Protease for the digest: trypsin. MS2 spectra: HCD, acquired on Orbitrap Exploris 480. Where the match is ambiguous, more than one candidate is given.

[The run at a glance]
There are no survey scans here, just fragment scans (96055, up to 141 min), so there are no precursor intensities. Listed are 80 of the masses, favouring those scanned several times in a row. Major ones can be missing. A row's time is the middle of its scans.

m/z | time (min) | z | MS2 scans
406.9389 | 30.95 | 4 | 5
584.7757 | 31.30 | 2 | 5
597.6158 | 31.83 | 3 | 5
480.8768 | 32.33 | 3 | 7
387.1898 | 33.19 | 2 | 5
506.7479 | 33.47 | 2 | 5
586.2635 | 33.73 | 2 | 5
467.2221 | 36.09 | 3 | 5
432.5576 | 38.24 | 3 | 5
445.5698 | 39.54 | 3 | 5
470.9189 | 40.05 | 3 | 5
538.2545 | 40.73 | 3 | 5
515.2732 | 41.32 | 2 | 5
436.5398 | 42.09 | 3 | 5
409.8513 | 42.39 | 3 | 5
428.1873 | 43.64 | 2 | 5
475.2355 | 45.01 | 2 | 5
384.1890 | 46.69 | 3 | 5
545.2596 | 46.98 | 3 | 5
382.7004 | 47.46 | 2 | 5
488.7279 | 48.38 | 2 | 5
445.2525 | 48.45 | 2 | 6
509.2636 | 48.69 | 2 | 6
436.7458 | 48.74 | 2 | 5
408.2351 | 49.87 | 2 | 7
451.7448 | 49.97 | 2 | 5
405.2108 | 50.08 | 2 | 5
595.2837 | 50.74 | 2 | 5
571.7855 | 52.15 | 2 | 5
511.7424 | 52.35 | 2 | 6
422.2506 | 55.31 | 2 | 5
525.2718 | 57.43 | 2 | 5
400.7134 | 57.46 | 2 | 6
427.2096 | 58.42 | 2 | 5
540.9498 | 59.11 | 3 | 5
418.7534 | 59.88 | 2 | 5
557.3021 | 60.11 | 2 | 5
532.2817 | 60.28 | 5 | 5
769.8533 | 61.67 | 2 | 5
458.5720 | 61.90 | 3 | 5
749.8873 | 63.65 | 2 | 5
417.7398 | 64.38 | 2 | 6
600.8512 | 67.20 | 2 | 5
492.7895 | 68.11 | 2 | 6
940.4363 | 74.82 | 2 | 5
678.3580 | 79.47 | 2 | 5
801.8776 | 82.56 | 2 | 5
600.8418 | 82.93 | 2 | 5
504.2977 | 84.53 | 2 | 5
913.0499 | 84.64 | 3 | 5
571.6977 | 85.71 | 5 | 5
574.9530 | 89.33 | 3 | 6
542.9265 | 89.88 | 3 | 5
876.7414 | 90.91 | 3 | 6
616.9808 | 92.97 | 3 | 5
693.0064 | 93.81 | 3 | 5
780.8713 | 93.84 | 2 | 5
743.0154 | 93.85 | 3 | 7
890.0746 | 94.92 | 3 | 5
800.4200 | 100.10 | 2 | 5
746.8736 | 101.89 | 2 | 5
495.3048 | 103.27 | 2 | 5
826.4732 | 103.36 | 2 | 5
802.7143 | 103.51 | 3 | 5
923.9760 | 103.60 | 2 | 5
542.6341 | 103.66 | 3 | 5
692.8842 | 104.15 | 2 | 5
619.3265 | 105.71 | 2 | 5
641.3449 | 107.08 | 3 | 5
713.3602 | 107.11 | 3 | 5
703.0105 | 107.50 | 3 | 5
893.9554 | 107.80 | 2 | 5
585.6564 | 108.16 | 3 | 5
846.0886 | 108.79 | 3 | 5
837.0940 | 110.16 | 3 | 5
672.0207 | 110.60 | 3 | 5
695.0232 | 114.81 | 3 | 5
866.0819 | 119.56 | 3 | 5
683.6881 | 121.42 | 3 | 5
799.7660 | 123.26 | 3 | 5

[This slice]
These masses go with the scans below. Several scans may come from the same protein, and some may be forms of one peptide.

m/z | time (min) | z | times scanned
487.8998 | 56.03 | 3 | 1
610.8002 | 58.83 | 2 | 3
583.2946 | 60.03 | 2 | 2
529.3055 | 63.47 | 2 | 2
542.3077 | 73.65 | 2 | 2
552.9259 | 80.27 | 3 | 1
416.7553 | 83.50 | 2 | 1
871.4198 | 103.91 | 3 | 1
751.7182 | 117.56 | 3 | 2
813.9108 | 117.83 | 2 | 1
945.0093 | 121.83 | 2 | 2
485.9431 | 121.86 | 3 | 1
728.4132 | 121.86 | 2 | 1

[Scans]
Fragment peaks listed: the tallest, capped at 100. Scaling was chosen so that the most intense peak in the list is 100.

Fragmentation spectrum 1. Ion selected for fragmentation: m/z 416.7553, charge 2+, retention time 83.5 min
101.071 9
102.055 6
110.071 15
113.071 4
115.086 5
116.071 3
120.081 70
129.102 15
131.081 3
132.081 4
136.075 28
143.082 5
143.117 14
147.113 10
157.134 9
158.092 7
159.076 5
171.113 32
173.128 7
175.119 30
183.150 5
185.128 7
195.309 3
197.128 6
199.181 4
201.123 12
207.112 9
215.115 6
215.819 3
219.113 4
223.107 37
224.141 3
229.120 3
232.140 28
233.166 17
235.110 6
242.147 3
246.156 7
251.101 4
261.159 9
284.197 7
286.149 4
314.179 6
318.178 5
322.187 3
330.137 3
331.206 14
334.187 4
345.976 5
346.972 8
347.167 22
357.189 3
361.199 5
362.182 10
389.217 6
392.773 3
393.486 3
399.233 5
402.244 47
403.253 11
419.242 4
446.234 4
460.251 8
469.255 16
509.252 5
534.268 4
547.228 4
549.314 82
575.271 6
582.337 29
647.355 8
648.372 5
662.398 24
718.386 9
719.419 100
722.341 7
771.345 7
Annotated peaks:
ion	m/z
y1	175.119
y2	232.140
y3	331.206
y4	402.244
y5	549.314
y6	662.398
y7	719.419
b2	171.113
b3	284.197
y1-NH3	158.092
y2-NH3	215.115
y3-NH3	314.179
a2	143.117
FA internal	219.113
LF-CO internal	233.166
LF internal	261.159
GLF internal	318.178
GLFA internal	389.217
immonium F	120.081
Proposed peptide: IGLFAVGR
Posterior probability: 99%
Source protein: Ribosomal RNA large subunit methyltransferase H (rlmH, Q1MA67, Rhizobium johnstonii)

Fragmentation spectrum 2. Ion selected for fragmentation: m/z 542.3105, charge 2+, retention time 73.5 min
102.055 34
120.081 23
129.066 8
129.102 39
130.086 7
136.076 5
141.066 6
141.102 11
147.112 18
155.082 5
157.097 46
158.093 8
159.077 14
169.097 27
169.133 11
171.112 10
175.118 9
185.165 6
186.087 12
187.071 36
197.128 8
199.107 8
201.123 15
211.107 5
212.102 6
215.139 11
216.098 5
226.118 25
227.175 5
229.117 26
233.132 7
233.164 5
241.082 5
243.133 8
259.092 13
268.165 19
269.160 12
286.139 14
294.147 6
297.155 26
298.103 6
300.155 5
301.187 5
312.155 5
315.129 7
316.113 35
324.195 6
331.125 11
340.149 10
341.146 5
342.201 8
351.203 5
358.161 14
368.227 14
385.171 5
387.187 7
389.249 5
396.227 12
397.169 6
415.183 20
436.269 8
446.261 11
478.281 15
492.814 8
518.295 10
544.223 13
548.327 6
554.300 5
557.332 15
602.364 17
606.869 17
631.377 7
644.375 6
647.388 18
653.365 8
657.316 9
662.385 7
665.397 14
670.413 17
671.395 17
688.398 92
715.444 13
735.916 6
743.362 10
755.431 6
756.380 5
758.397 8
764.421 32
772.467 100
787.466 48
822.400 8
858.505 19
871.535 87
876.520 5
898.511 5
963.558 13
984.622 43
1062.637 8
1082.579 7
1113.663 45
Annotated peaks:
ion	m/z
y1	175.118
y3	389.249
y4	518.295
y5	631.377
y6	688.398
y7	787.466
y8	858.505
y9^2+	478.281
b2	129.066
b3	226.118
b4	297.155
b5	396.227
y1-NH3	158.093
b7-H2O	548.327
a4	269.160
a5	368.227
immonium E	102.055
Proposed peptide: AGPAVGLELTR
Posterior probability: 99%
Source protein: Ribosomal RNA large subunit methyltransferase H (rlmH, Q1MA67, Rhizobium johnstonii)
Apparently also in the isolation window: VGEEVEIVGIRPTTK [z=3] - y1 147.112, b2 157.097, b3 286.139, b4 415.183, y4 446.261, y5 602.364, y6 715.444, b7 756.380, y7 772.467, y8 871.535, y9 984.622, y10 1113.663

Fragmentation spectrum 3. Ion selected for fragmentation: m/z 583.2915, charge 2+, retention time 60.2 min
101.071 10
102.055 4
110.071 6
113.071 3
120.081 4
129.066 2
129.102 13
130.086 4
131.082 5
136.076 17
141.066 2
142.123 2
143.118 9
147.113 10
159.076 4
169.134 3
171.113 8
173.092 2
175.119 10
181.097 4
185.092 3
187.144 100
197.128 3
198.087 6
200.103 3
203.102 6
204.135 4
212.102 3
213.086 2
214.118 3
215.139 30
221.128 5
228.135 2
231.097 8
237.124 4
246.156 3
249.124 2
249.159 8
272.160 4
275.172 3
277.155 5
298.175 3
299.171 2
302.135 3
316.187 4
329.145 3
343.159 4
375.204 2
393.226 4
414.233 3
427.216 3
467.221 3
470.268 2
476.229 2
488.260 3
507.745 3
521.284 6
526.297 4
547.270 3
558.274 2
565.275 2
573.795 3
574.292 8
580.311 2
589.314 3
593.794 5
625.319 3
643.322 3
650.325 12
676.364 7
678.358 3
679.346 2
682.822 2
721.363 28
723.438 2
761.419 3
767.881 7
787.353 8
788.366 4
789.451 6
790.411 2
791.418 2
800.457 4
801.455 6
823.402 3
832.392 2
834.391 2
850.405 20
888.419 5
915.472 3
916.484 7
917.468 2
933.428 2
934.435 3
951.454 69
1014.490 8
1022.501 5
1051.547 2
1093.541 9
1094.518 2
Annotated peaks:
ion	m/z
y1	175.119
y2	246.156
y3	393.226
y4	521.284
y5	650.325
y6	721.363
y7	850.405
y8	951.454
y8^2+	476.229
b2	215.139
b3	316.187
y7-H2O	832.392
y8-NH3	934.435
y8-H2O^2+	467.221
b2-H2O	197.128
b3-H2O	298.175
b4-H2O	427.216
a2	187.144
precursor-H2O^2+	574.292
TE-CO internal	203.102
TE-H2O internal	213.086
TE internal	231.097
TEA internal	302.135
AEQ internal	329.145
immonium Q	101.071
immonium E	102.055
immonium F	120.081
Proposed peptide: TLTEAEQFAR
Posterior probability: 90%
Source protein: Triosephosphate isomerase (tpiA2, Q1M4Q0, Rhizobium johnstonii)
Apparently also in the isolation window: TIGLDGVAAQQDNYRK [z=3] - y1 147.113, b3 272.160, y6 823.402, y8 1022.501, y9 1093.541

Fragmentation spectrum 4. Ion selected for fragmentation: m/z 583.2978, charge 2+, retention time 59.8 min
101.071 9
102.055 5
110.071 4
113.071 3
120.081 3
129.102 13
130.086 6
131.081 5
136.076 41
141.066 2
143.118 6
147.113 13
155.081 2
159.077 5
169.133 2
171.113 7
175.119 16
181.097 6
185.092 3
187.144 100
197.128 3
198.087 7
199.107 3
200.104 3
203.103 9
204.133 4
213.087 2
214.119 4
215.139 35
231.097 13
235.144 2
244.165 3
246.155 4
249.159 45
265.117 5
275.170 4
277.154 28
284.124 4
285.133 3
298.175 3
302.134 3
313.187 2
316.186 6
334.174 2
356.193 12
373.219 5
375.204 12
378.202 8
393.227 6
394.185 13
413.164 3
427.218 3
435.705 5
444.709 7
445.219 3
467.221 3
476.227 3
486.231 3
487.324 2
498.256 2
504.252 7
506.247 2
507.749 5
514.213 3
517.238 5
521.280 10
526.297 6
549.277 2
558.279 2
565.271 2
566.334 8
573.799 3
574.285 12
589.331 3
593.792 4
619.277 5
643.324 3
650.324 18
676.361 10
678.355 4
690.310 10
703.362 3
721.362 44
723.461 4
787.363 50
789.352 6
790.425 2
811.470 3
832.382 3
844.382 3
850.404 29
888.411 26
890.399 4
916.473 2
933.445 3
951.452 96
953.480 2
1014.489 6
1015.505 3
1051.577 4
Same precursor as scan 3 and at about the same time. The peaks in common include scan 3's y2, y3, y4, y5, y6, y7, y8 and y8^2+.
Annotated peaks:
ion	m/z
y1	175.119
y2	246.155
y3	393.227
y4	521.280
y5	650.324
y6	721.362
y7	850.404
y8	951.452
y8^2+	476.227
b2	215.139
b3	316.186
y4-NH3	504.252
y8-H2O	933.445
y8-H2O^2+	467.221
b2-H2O	197.128
b3-H2O	298.175
b4-H2O	427.218
b5-H2O	498.256
a2	187.144
precursor-H2O^2+	574.285
TE-CO internal	203.103
TE-H2O internal	213.087
TE internal	231.097
TEA-H2O internal	284.124
TEA internal	302.134
immonium Q	101.071
immonium E	102.055
immonium F	120.081
Proposed peptide: TLTEAEQFAR
Posterior probability: 99%
Source protein: Triosephosphate isomerase (tpiA2, Q1M4Q0, Rhizobium johnstonii)
Apparently also in the isolation window: LYTPADEPMK [z=2] - y1 147.113, b2 277.154, y3 375.204, b3 378.202, y5 619.277, y6 690.310, y7 787.363, y8 888.411

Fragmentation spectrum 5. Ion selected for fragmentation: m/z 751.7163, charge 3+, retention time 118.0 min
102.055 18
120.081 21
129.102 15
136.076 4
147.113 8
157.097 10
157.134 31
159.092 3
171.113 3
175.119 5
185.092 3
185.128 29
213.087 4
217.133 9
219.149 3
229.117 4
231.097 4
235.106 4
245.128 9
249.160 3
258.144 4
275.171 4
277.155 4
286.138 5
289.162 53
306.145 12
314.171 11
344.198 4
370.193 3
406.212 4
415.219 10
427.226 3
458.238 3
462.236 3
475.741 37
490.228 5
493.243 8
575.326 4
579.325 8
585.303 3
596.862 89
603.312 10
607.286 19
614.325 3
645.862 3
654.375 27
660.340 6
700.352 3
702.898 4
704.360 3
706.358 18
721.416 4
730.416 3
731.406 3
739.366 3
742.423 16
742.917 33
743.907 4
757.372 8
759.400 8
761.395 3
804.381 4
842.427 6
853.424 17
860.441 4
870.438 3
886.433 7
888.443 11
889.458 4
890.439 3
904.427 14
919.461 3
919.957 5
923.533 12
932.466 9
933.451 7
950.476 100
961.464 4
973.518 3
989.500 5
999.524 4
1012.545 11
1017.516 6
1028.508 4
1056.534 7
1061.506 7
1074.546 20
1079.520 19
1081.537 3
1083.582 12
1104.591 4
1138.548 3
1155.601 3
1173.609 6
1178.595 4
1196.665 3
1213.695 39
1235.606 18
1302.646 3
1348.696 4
Annotated peaks: none made
Proposed peptide: unidentified

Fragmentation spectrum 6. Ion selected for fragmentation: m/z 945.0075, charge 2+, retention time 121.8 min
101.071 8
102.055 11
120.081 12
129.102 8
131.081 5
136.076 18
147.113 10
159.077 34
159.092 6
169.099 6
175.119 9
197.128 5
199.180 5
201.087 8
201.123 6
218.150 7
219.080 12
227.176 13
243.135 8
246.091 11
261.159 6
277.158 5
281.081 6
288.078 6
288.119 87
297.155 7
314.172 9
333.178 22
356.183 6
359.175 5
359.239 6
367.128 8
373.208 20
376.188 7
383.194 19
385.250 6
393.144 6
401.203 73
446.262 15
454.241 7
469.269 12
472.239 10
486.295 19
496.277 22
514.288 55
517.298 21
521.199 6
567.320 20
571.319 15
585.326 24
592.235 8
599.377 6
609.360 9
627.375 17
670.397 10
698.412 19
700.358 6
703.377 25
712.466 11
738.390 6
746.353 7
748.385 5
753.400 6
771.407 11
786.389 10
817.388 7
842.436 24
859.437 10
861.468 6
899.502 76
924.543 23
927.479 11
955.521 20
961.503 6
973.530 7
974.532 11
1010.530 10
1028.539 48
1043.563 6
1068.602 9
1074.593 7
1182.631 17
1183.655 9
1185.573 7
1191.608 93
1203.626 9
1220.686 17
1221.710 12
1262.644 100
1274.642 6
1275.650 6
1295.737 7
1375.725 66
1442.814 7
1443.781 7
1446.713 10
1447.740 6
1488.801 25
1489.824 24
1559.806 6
Annotated peaks:
ion	m/z
y1	147.113
y3	333.178
y4	446.262
y5	517.298
y6	703.377
y8	899.502
y9	1028.539
y10	1191.608
y11	1262.644
y12	1375.725
y13	1488.801
b2	159.077
b3	288.119
b4	401.203
b5	514.288
b6	627.375
b7	698.412
b8	861.468
y1-H2O	129.102
y9-H2O	1010.530
b4-H2O	383.194
b5-H2O	496.277
b6-H2O	609.360
a2	131.081
a4	373.208
a5	486.295
a6	599.377
PV internal	197.128
IL-CO internal	199.180
AE internal	201.087
IL internal	227.176
EI internal	243.135
AEI internal	314.172
immonium E	102.055
immonium Y	136.076
immonium W	159.092
Proposed peptide: SAEILLAYEPVWAIGEK
Posterior probability: 99%
Source protein: Triosephosphate isomerase (tpiA2, Q1M4Q0, Rhizobium johnstonii)
Apparently also in the isolation window: AM[+15.9949]VEFLNLIAAEPDIAR [z=2] - y1 175.119, b2 219.080, y3 359.239, y5 571.319, y8 842.436, y9 955.521, y10 1068.602, y12 1295.737

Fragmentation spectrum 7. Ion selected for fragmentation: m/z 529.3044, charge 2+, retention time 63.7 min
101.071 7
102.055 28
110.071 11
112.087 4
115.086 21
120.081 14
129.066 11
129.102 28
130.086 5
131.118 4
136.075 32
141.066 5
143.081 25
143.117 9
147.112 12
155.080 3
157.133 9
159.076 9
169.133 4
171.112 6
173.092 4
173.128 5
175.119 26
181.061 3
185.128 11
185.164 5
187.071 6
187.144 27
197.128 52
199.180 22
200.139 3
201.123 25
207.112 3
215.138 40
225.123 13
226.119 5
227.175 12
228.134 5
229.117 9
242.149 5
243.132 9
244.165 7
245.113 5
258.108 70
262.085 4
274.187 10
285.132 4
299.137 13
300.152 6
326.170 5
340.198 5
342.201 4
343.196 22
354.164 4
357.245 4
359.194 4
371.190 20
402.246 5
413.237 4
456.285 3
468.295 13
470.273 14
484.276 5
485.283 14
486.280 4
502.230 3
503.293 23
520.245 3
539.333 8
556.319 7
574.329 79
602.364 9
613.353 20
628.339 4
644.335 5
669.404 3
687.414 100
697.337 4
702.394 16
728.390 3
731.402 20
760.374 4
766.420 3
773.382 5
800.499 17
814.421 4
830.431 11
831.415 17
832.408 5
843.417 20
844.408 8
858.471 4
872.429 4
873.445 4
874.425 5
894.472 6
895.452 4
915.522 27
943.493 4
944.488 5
Annotated peaks:
ion	m/z
y1	175.119
y2	274.187
y3	402.246
y4	503.293
y5	574.329
y6	687.414
y7	800.499
y8	915.522
b2	143.081
b3	258.108
b4	371.190
b5	484.276
y4-H2O	485.283
y5-H2O	556.319
y6-H2O	669.404
a2	115.086
a4	343.196
ADI internal	300.152
DIL internal	342.201
ADIL internal	413.237
immonium Q	101.071
immonium R-NH3	112.087
Proposed peptide: AADILATQVR
Posterior probability: 99%
Source protein: Triosephosphate isomerase (tpiA2, Q1M4Q0, Rhizobium johnstonii)

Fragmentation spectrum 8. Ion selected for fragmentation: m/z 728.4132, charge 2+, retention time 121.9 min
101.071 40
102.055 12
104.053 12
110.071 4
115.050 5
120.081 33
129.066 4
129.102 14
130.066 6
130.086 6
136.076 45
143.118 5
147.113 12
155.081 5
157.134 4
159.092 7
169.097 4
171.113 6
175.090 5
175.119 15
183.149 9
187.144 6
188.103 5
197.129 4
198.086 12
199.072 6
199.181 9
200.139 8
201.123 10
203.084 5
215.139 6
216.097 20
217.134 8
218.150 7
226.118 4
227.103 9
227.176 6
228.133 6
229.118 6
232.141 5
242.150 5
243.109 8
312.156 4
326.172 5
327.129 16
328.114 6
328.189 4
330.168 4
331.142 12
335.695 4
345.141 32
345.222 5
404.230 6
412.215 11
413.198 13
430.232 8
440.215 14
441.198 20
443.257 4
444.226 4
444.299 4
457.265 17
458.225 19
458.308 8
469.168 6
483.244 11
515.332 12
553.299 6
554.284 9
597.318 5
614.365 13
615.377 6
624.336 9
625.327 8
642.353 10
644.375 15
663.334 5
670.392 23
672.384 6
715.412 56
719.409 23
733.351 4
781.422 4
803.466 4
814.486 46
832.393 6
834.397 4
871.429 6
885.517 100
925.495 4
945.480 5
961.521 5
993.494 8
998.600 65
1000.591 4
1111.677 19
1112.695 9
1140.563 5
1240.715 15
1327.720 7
Annotated peaks:
ion	m/z
y1	175.119
y2	232.141
y3	345.222
y4	444.299
y5	515.332
y6	644.375
y7	715.412
y8	814.486
y9	885.517
y9^2+	443.257
y10	998.600
y11	1111.677
y12	1240.715
b2	216.097
b3	345.141
b4	458.225
b6	642.353
b2-H2O	198.086
b2-NH3	199.072
b3-H2O	327.129
b3-NH3	328.114
b4-H2O	440.215
b4-NH3	441.198
b5-H2O	553.299
b5-NH3	554.284
b6-H2O	624.336
b6-NH3	625.327
a1	101.071
a2	188.103
a4	430.232
precursor-H2O^2+	719.409
AV-CO internal	143.118
AV internal	171.113
II-CO internal	199.181
II internal	227.176
AVA internal	242.150
SEI-H2O internal	312.156
SEI internal	330.168
immonium E	102.055
Proposed peptide: QSEIIAVAEAVLGR
Posterior probability: 99%
Source protein: Triosephosphate isomerase (tpiA2, Q1M4Q0, Rhizobium johnstonii)

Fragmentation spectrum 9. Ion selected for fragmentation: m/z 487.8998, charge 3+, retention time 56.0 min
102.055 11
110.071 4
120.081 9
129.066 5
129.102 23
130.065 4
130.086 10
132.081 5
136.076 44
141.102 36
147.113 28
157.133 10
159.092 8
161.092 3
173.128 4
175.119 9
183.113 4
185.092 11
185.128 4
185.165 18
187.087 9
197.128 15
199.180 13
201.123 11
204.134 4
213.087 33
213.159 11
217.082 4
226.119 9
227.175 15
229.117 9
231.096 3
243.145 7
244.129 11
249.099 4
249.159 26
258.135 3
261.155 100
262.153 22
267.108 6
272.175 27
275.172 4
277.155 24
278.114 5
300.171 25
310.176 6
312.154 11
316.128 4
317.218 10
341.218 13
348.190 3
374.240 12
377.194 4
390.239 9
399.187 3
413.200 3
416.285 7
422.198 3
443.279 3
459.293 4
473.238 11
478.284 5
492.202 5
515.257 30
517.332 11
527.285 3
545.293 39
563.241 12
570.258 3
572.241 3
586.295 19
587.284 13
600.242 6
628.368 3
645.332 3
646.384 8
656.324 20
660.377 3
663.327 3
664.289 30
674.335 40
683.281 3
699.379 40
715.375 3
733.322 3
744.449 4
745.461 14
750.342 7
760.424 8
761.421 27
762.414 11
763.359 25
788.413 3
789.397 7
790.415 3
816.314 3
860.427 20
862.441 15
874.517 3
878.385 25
Annotated peaks:
ion	m/z
y1	147.113
y3	317.218
y4	416.285
y5	517.332
y6	646.384
y8	862.441
b2	267.108
b5	600.242
b7	816.314
y1-H2O	129.102
y1-NH3	130.086
y6-H2O	628.368
b2-H2O	249.099
b6-H2O	683.281
a1	102.055
a5	572.241
immonium H	110.071
immonium F	120.081
Proposed peptide: EHFGETDETVGLK
Posterior probability: 90%
Source protein: Triosephosphate isomerase (tpiA2, Q1M4Q0, Rhizobium johnstonii)

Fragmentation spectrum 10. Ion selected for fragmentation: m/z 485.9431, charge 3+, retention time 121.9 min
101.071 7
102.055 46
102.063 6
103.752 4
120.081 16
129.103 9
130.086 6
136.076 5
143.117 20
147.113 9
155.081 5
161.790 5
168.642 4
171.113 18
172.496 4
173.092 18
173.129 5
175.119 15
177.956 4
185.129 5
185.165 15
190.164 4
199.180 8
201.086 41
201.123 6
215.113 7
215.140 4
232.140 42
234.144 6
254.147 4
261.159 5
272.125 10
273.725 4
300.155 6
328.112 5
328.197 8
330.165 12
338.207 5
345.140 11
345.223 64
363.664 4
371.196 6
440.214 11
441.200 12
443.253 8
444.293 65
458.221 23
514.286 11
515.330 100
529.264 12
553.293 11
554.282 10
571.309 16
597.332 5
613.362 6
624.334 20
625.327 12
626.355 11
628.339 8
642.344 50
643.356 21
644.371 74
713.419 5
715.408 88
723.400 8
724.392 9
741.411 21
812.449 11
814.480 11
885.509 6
Same neutral mass as scan 8, in a different charge state and at about the same time. The peaks in common include that scan's y2, y3, y4, y5, y6, y7, y8 and y9.
Annotated peaks:
ion	m/z
y1	175.119
y2	232.140
y3	345.223
y4	444.293
y5	515.330
y6	644.371
y7	715.408
y8	814.480
y9	885.509
y13^3+	443.253
b3	345.140
b4	458.221
b5	571.309
b6	642.344
b7	741.411
b8	812.449
y2-NH3	215.113
y3-NH3	328.197
y6-H2O	626.355
b3-NH3	328.112
b4-H2O	440.214
b4-NH3	441.200
b5-H2O	553.293
b5-NH3	554.282
b6-H2O	624.334
b7-H2O	723.400
b7-NH3	724.392
a1	101.071
a7	713.419
AV-CO internal	143.117
AV internal	171.113
AE-CO internal	173.092
IA internal	185.129
AE internal	201.086
AEA internal	272.125
VAE internal	300.155
SEI internal	330.165
immonium E	102.055
Proposed peptide: QSEIIAVAEAVLGR
Posterior probability: 99%
Source protein: Triosephosphate isomerase (tpiA2, Q1M4Q0, Rhizobium johnstonii)

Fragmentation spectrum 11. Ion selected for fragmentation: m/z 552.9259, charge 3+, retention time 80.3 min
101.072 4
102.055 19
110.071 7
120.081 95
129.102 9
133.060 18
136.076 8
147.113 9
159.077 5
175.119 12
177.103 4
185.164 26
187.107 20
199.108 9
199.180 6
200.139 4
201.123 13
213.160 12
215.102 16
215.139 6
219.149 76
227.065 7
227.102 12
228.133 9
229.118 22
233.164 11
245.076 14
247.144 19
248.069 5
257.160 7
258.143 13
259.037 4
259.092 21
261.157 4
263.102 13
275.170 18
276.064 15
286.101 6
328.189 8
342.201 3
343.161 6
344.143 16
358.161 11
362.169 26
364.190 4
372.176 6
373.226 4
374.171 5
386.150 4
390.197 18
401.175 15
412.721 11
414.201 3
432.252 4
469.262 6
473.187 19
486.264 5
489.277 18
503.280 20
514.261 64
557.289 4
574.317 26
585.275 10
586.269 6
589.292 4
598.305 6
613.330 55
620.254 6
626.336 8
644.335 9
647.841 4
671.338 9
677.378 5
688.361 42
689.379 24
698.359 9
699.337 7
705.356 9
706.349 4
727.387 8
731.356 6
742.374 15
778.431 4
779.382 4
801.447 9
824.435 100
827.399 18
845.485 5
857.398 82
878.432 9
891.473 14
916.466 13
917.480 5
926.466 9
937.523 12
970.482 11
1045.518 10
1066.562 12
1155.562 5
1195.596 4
Annotated peaks:
ion	m/z
y1	175.119
y5	585.275
y6	698.359
y7	827.399
y7^2+	414.201
y8	926.466
b2	276.064
y3-NH3	374.171
a2	248.069
immonium E	102.055
immonium H	110.071
Proposed peptide: DC[+57.0215]NLDLVELGHSER
Posterior probability: 80%
Also possible: DC[+57.0215]NLDIVELGHSER (5%)
Source protein: Triosephosphate isomerase (tpiA2, Q1M4Q0, Rhizobium johnstonii)
Apparently also in the isolation window: RDEIVEDLNALDQK [z=3] - y1 147.113, y2 275.170, y3 390.197, b3 401.175, y4 503.280, b4 514.261, y5 574.317, b5 613.330, y6 688.361, b6 742.374, y7 801.447, b7 857.398, y8 916.466, b8 970.482, y9 1045.518, b10 1155.562

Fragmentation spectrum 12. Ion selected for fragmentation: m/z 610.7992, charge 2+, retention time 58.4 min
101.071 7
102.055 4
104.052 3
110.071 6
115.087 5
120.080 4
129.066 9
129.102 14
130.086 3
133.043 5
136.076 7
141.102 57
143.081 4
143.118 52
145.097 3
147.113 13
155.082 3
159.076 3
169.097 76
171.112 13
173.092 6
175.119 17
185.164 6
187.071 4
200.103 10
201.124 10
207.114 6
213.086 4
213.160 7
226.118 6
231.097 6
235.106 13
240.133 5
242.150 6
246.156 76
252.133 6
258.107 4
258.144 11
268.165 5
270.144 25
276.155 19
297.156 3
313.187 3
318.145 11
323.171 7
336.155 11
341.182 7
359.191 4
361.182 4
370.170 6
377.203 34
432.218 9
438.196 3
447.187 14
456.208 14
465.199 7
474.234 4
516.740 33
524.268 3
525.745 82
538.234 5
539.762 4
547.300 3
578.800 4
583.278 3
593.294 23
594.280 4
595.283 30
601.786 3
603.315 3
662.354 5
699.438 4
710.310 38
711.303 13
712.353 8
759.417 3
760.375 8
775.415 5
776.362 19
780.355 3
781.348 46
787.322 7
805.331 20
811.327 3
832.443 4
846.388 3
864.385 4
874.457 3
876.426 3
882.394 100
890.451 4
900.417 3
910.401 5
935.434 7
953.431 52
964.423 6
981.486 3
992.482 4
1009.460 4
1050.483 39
Annotated peaks:
ion	m/z
y1	175.119
y2	246.156
y3	361.182
y4	432.218
y5	595.283
y6	710.310
y7	781.348
y8	882.394
y9	953.431
y10	1050.483
y10^2+	525.745
b2	171.112
b3	268.165
y8-H2O	864.385
y10-H2O^2+	516.740
a2	143.118
PA-CO internal	141.102
AT-CO internal	145.097
AT-H2O internal	155.082
AD-CO internal	159.076
PA internal	169.097
AT internal	173.092
AD internal	187.071
YA-CO internal	207.114
YA internal	235.106
PAT-H2O internal	252.133
ADA internal	258.107
PAT internal	270.144
PATA internal	341.182
PATAD internal	456.208
immonium Y	136.076
Proposed peptide: GIPATADYADAR
Posterior probability: 99%
Source protein: Triosephosphate isomerase (tpiA2, Q1M4Q0, Rhizobium johnstonii)

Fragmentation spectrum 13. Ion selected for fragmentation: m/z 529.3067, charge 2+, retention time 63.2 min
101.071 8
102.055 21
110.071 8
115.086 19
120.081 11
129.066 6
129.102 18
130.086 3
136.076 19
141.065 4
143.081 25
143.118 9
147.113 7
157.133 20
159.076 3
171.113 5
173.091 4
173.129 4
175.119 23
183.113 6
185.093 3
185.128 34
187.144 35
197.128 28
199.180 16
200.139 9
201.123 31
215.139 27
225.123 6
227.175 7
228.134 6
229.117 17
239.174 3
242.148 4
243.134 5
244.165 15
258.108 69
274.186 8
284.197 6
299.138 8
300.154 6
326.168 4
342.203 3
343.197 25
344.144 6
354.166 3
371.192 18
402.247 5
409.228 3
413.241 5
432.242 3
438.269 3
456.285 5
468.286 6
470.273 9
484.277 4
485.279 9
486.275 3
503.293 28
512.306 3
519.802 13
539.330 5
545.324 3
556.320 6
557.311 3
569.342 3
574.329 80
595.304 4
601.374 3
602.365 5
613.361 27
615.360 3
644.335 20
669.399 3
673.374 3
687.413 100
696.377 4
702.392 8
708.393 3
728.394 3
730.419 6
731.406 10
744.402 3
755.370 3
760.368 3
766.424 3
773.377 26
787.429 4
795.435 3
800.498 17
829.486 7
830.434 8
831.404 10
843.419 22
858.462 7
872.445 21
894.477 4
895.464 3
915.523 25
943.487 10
Same precursor as scan 7 and at about the same time. The peaks in common include scan 7's y1, y2, y3, y4, y5, y6, y7 and y8.
Annotated peaks:
ion	m/z
y1	175.119
y2	274.186
y3	402.247
y4	503.293
y5	574.329
y6	687.413
y7	800.498
y8	915.523
b2	143.081
b3	258.108
b4	371.192
b5	484.277
y4-H2O	485.279
y5-H2O	556.320
y6-H2O	669.399
a2	115.086
a4	343.197
ADI internal	300.154
DIL internal	342.203
ADIL internal	413.241
immonium Q	101.071
Proposed peptide: AADILATQVR
Posterior probability: 99%
Source protein: Triosephosphate isomerase (tpiA2, Q1M4Q0, Rhizobium johnstonii)

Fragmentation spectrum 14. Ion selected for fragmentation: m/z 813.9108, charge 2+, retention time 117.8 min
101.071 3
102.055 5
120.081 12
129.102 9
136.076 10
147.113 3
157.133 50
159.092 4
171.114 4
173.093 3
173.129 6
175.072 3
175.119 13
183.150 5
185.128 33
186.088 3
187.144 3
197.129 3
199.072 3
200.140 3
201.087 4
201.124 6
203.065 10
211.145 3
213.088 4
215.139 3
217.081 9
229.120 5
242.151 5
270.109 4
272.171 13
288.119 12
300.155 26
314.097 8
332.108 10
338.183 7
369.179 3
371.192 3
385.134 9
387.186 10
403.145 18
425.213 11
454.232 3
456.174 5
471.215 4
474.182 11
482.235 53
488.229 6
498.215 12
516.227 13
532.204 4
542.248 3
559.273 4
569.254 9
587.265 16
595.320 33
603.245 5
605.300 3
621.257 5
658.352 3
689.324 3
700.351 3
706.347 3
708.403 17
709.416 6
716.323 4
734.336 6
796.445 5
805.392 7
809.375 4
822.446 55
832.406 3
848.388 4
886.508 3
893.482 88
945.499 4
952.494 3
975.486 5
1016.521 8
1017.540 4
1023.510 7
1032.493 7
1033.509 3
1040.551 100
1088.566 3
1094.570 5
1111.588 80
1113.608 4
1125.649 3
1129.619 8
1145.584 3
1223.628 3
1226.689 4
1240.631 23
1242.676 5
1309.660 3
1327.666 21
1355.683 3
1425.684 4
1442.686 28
Annotated peaks:
ion	m/z
y1	175.119
y2	338.183
y3	425.213
y4	482.235
y5	595.320
y6	708.403
y7	822.446
y8	893.482
y9	1040.551
y10	1111.588
y11	1240.631
y12	1327.666
y13	1442.686
b2	185.128
b3	300.155
b4	387.186
b5	516.227
b6	587.265
b7	734.336
b10	1032.493
b11	1145.584
y10-NH3	1094.570
y12-H2O	1309.660
b4-H2O	369.179
b5-H2O	498.215
b6-H2O	569.254
b7-H2O	716.323
a2	157.133
a6	559.273
precursor-NH3^2+	805.392
LG internal	171.114
EA-CO internal	173.093
DS-CO internal	175.072
AN internal	186.088
SE-H2O internal	199.072
EA internal	201.087
LD-CO internal	201.124
DS internal	203.065
SE internal	217.081
LD internal	229.120
SEA-H2O internal	270.109
SEA internal	288.119
DSE-H2O internal	314.097
DSE internal	332.108
DSEA internal	403.145
immonium E	102.055
immonium F	120.081
immonium Y	136.076
Proposed peptide: ALDSEAFANLLGSYR
Posterior probability: 99%
Source protein: Ribosomal RNA large subunit methyltransferase H (rlmH, Q1MA67, Rhizobium johnstonii)

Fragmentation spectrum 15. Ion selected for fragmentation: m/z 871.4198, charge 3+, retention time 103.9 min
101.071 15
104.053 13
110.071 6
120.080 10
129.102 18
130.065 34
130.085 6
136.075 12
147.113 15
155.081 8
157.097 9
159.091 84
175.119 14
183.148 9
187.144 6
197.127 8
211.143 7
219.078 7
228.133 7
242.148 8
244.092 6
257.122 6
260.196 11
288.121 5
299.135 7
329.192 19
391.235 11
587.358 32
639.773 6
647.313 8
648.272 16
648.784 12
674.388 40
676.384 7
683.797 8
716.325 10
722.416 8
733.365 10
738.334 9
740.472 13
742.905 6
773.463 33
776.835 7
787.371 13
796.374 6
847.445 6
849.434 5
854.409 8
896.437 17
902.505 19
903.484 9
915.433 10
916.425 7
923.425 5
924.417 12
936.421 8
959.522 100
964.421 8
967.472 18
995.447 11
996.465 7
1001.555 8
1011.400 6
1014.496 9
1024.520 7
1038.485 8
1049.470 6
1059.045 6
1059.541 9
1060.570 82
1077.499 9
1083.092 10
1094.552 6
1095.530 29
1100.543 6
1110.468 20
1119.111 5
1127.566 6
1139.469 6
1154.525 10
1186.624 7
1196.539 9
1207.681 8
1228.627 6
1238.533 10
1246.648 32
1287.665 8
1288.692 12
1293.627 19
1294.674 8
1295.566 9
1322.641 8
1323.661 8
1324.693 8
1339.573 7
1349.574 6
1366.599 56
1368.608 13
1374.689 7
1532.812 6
Annotated peaks:
ion	m/z
y1	147.113
y2	260.196
y3	391.235
y5	587.358
y6	674.388
y7	773.463
y8	902.505
y9	959.522
y10	1060.570
y11	1246.648
y13	1374.689
b2	157.097
b3	228.133
b7	738.334
b8	924.417
b9	995.447
b10	1110.468
b11	1238.533
b12	1295.566
b12^2+	648.272
b13	1366.599
b13^2+	683.797
b14^2+	776.835
y1-NH3	130.085
y6-NH3^2+	329.192
y11-H2O	1228.627
b12-NH3^2+	639.773
b13-NH3	1349.574
a2	129.102
PV internal	197.127
DQ internal	244.092
GAQ internal	257.122
immonium Q	101.071
immonium M	104.053
immonium H	110.071
immonium W	159.091
Proposed peptide: VGAQNMHWADQGAWTGEVSPVMLK
Posterior probability: 99%
Source protein: Triosephosphate isomerase (tpiA2, Q1M4Q0, Rhizobium johnstonii)

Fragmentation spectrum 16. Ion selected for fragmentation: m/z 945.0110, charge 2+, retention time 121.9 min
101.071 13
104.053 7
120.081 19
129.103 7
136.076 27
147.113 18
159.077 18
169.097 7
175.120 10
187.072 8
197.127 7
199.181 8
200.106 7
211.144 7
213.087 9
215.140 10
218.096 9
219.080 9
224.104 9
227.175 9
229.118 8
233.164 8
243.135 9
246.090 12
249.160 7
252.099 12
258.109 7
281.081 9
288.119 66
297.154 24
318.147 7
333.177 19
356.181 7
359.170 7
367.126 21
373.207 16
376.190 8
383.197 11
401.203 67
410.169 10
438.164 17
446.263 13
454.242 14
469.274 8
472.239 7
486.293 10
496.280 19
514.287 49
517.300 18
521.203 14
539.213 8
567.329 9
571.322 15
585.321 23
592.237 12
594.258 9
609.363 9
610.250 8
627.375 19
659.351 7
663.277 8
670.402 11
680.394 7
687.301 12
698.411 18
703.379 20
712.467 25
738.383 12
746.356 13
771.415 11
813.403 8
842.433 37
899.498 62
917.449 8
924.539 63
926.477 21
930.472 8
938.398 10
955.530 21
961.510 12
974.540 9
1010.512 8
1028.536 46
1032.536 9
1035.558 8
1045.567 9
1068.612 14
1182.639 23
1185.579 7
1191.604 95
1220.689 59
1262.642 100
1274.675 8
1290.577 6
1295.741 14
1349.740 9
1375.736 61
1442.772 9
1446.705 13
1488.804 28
The same precursor as scan 6 and at about the same time. The peaks in common include that scan's y5, y6, y8, y9, y10, y11, y12 and y13.
Annotated peaks:
ion	m/z
y1	147.113
y3	333.177
y4	446.263
y5	517.300
y6	703.379
y8	899.498
y9	1028.536
y10	1191.604
y11	1262.642
y12	1375.736
y13	1488.804
b2	159.077
b3	288.119
b4	401.203
b5	514.287
b6	627.375
b7	698.411
y1-H2O	129.103
b4-H2O	383.197
b5-H2O	496.280
b6-H2O	609.363
b7-H2O	680.394
a4	373.207
a5	486.293
GE internal	187.072
PV internal	197.127
IL-CO internal	199.181
EI-CO internal	215.140
IL internal	227.175
EI internal	243.135
PVWA internal	454.242
PVWAI internal	567.329
immonium Y	136.076
Proposed peptide: SAEILLAYEPVWAIGEK
Posterior probability: 99%
Source protein: Triosephosphate isomerase (tpiA2, Q1M4Q0, Rhizobium johnstonii)
Apparently also in the isolation window: AM[+15.9949]VEFLNLIAAEPDIAR [z=2] - y1 175.120, b2 219.080, b3 318.147, y5 571.322, b5 594.258, y8 842.433, y10 1068.612, y12 1295.741

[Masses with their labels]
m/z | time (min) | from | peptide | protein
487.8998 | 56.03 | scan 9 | EHFGETDETVGLK | tpiA2
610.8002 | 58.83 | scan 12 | GIPATADYADAR | tpiA2
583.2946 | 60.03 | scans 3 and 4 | TLTEAEQFAR | tpiA2
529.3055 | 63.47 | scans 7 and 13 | AADILATQVR | tpiA2
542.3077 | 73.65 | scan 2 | AGPAVGLELTR | rlmH
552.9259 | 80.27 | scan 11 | DC[+57.0215]NLDLVELGHSER (I or L uncertain) | tpiA2
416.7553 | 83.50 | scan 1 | IGLFAVGR | rlmH
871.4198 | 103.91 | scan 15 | VGAQNMHWADQGAWTGEVSPVMLK | tpiA2
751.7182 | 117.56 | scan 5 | unlabelled | -
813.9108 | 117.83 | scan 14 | ALDSEAFANLLGSYR | rlmH
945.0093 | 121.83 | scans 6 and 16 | SAEILLAYEPVWAIGEK | tpiA2
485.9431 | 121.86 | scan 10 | QSEIIAVAEAVLGR | tpiA2
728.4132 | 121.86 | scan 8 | QSEIIAVAEAVLGR | tpiA2

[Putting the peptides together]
- Scans 1, 2 and 14: 3 peptides of Ribosomal RNA large subunit methyltransferase H (rlmH, Q1MA67, Rhizobium johnstonii). These scans cover residues 3-10, 30-40 and 82-96 of its 160 residues.
- Scans 3, 4, 6, 7, 8, 9, 10, 11, 12, 13, 15 and 16: 8 peptides of Triosephosphate isomerase (tpiA2, Q1M4Q0, Rhizobium johnstonii). These scans cover residues 18-27, 65-102, 104-116, 143-152 and 164-206 of its 256 residues.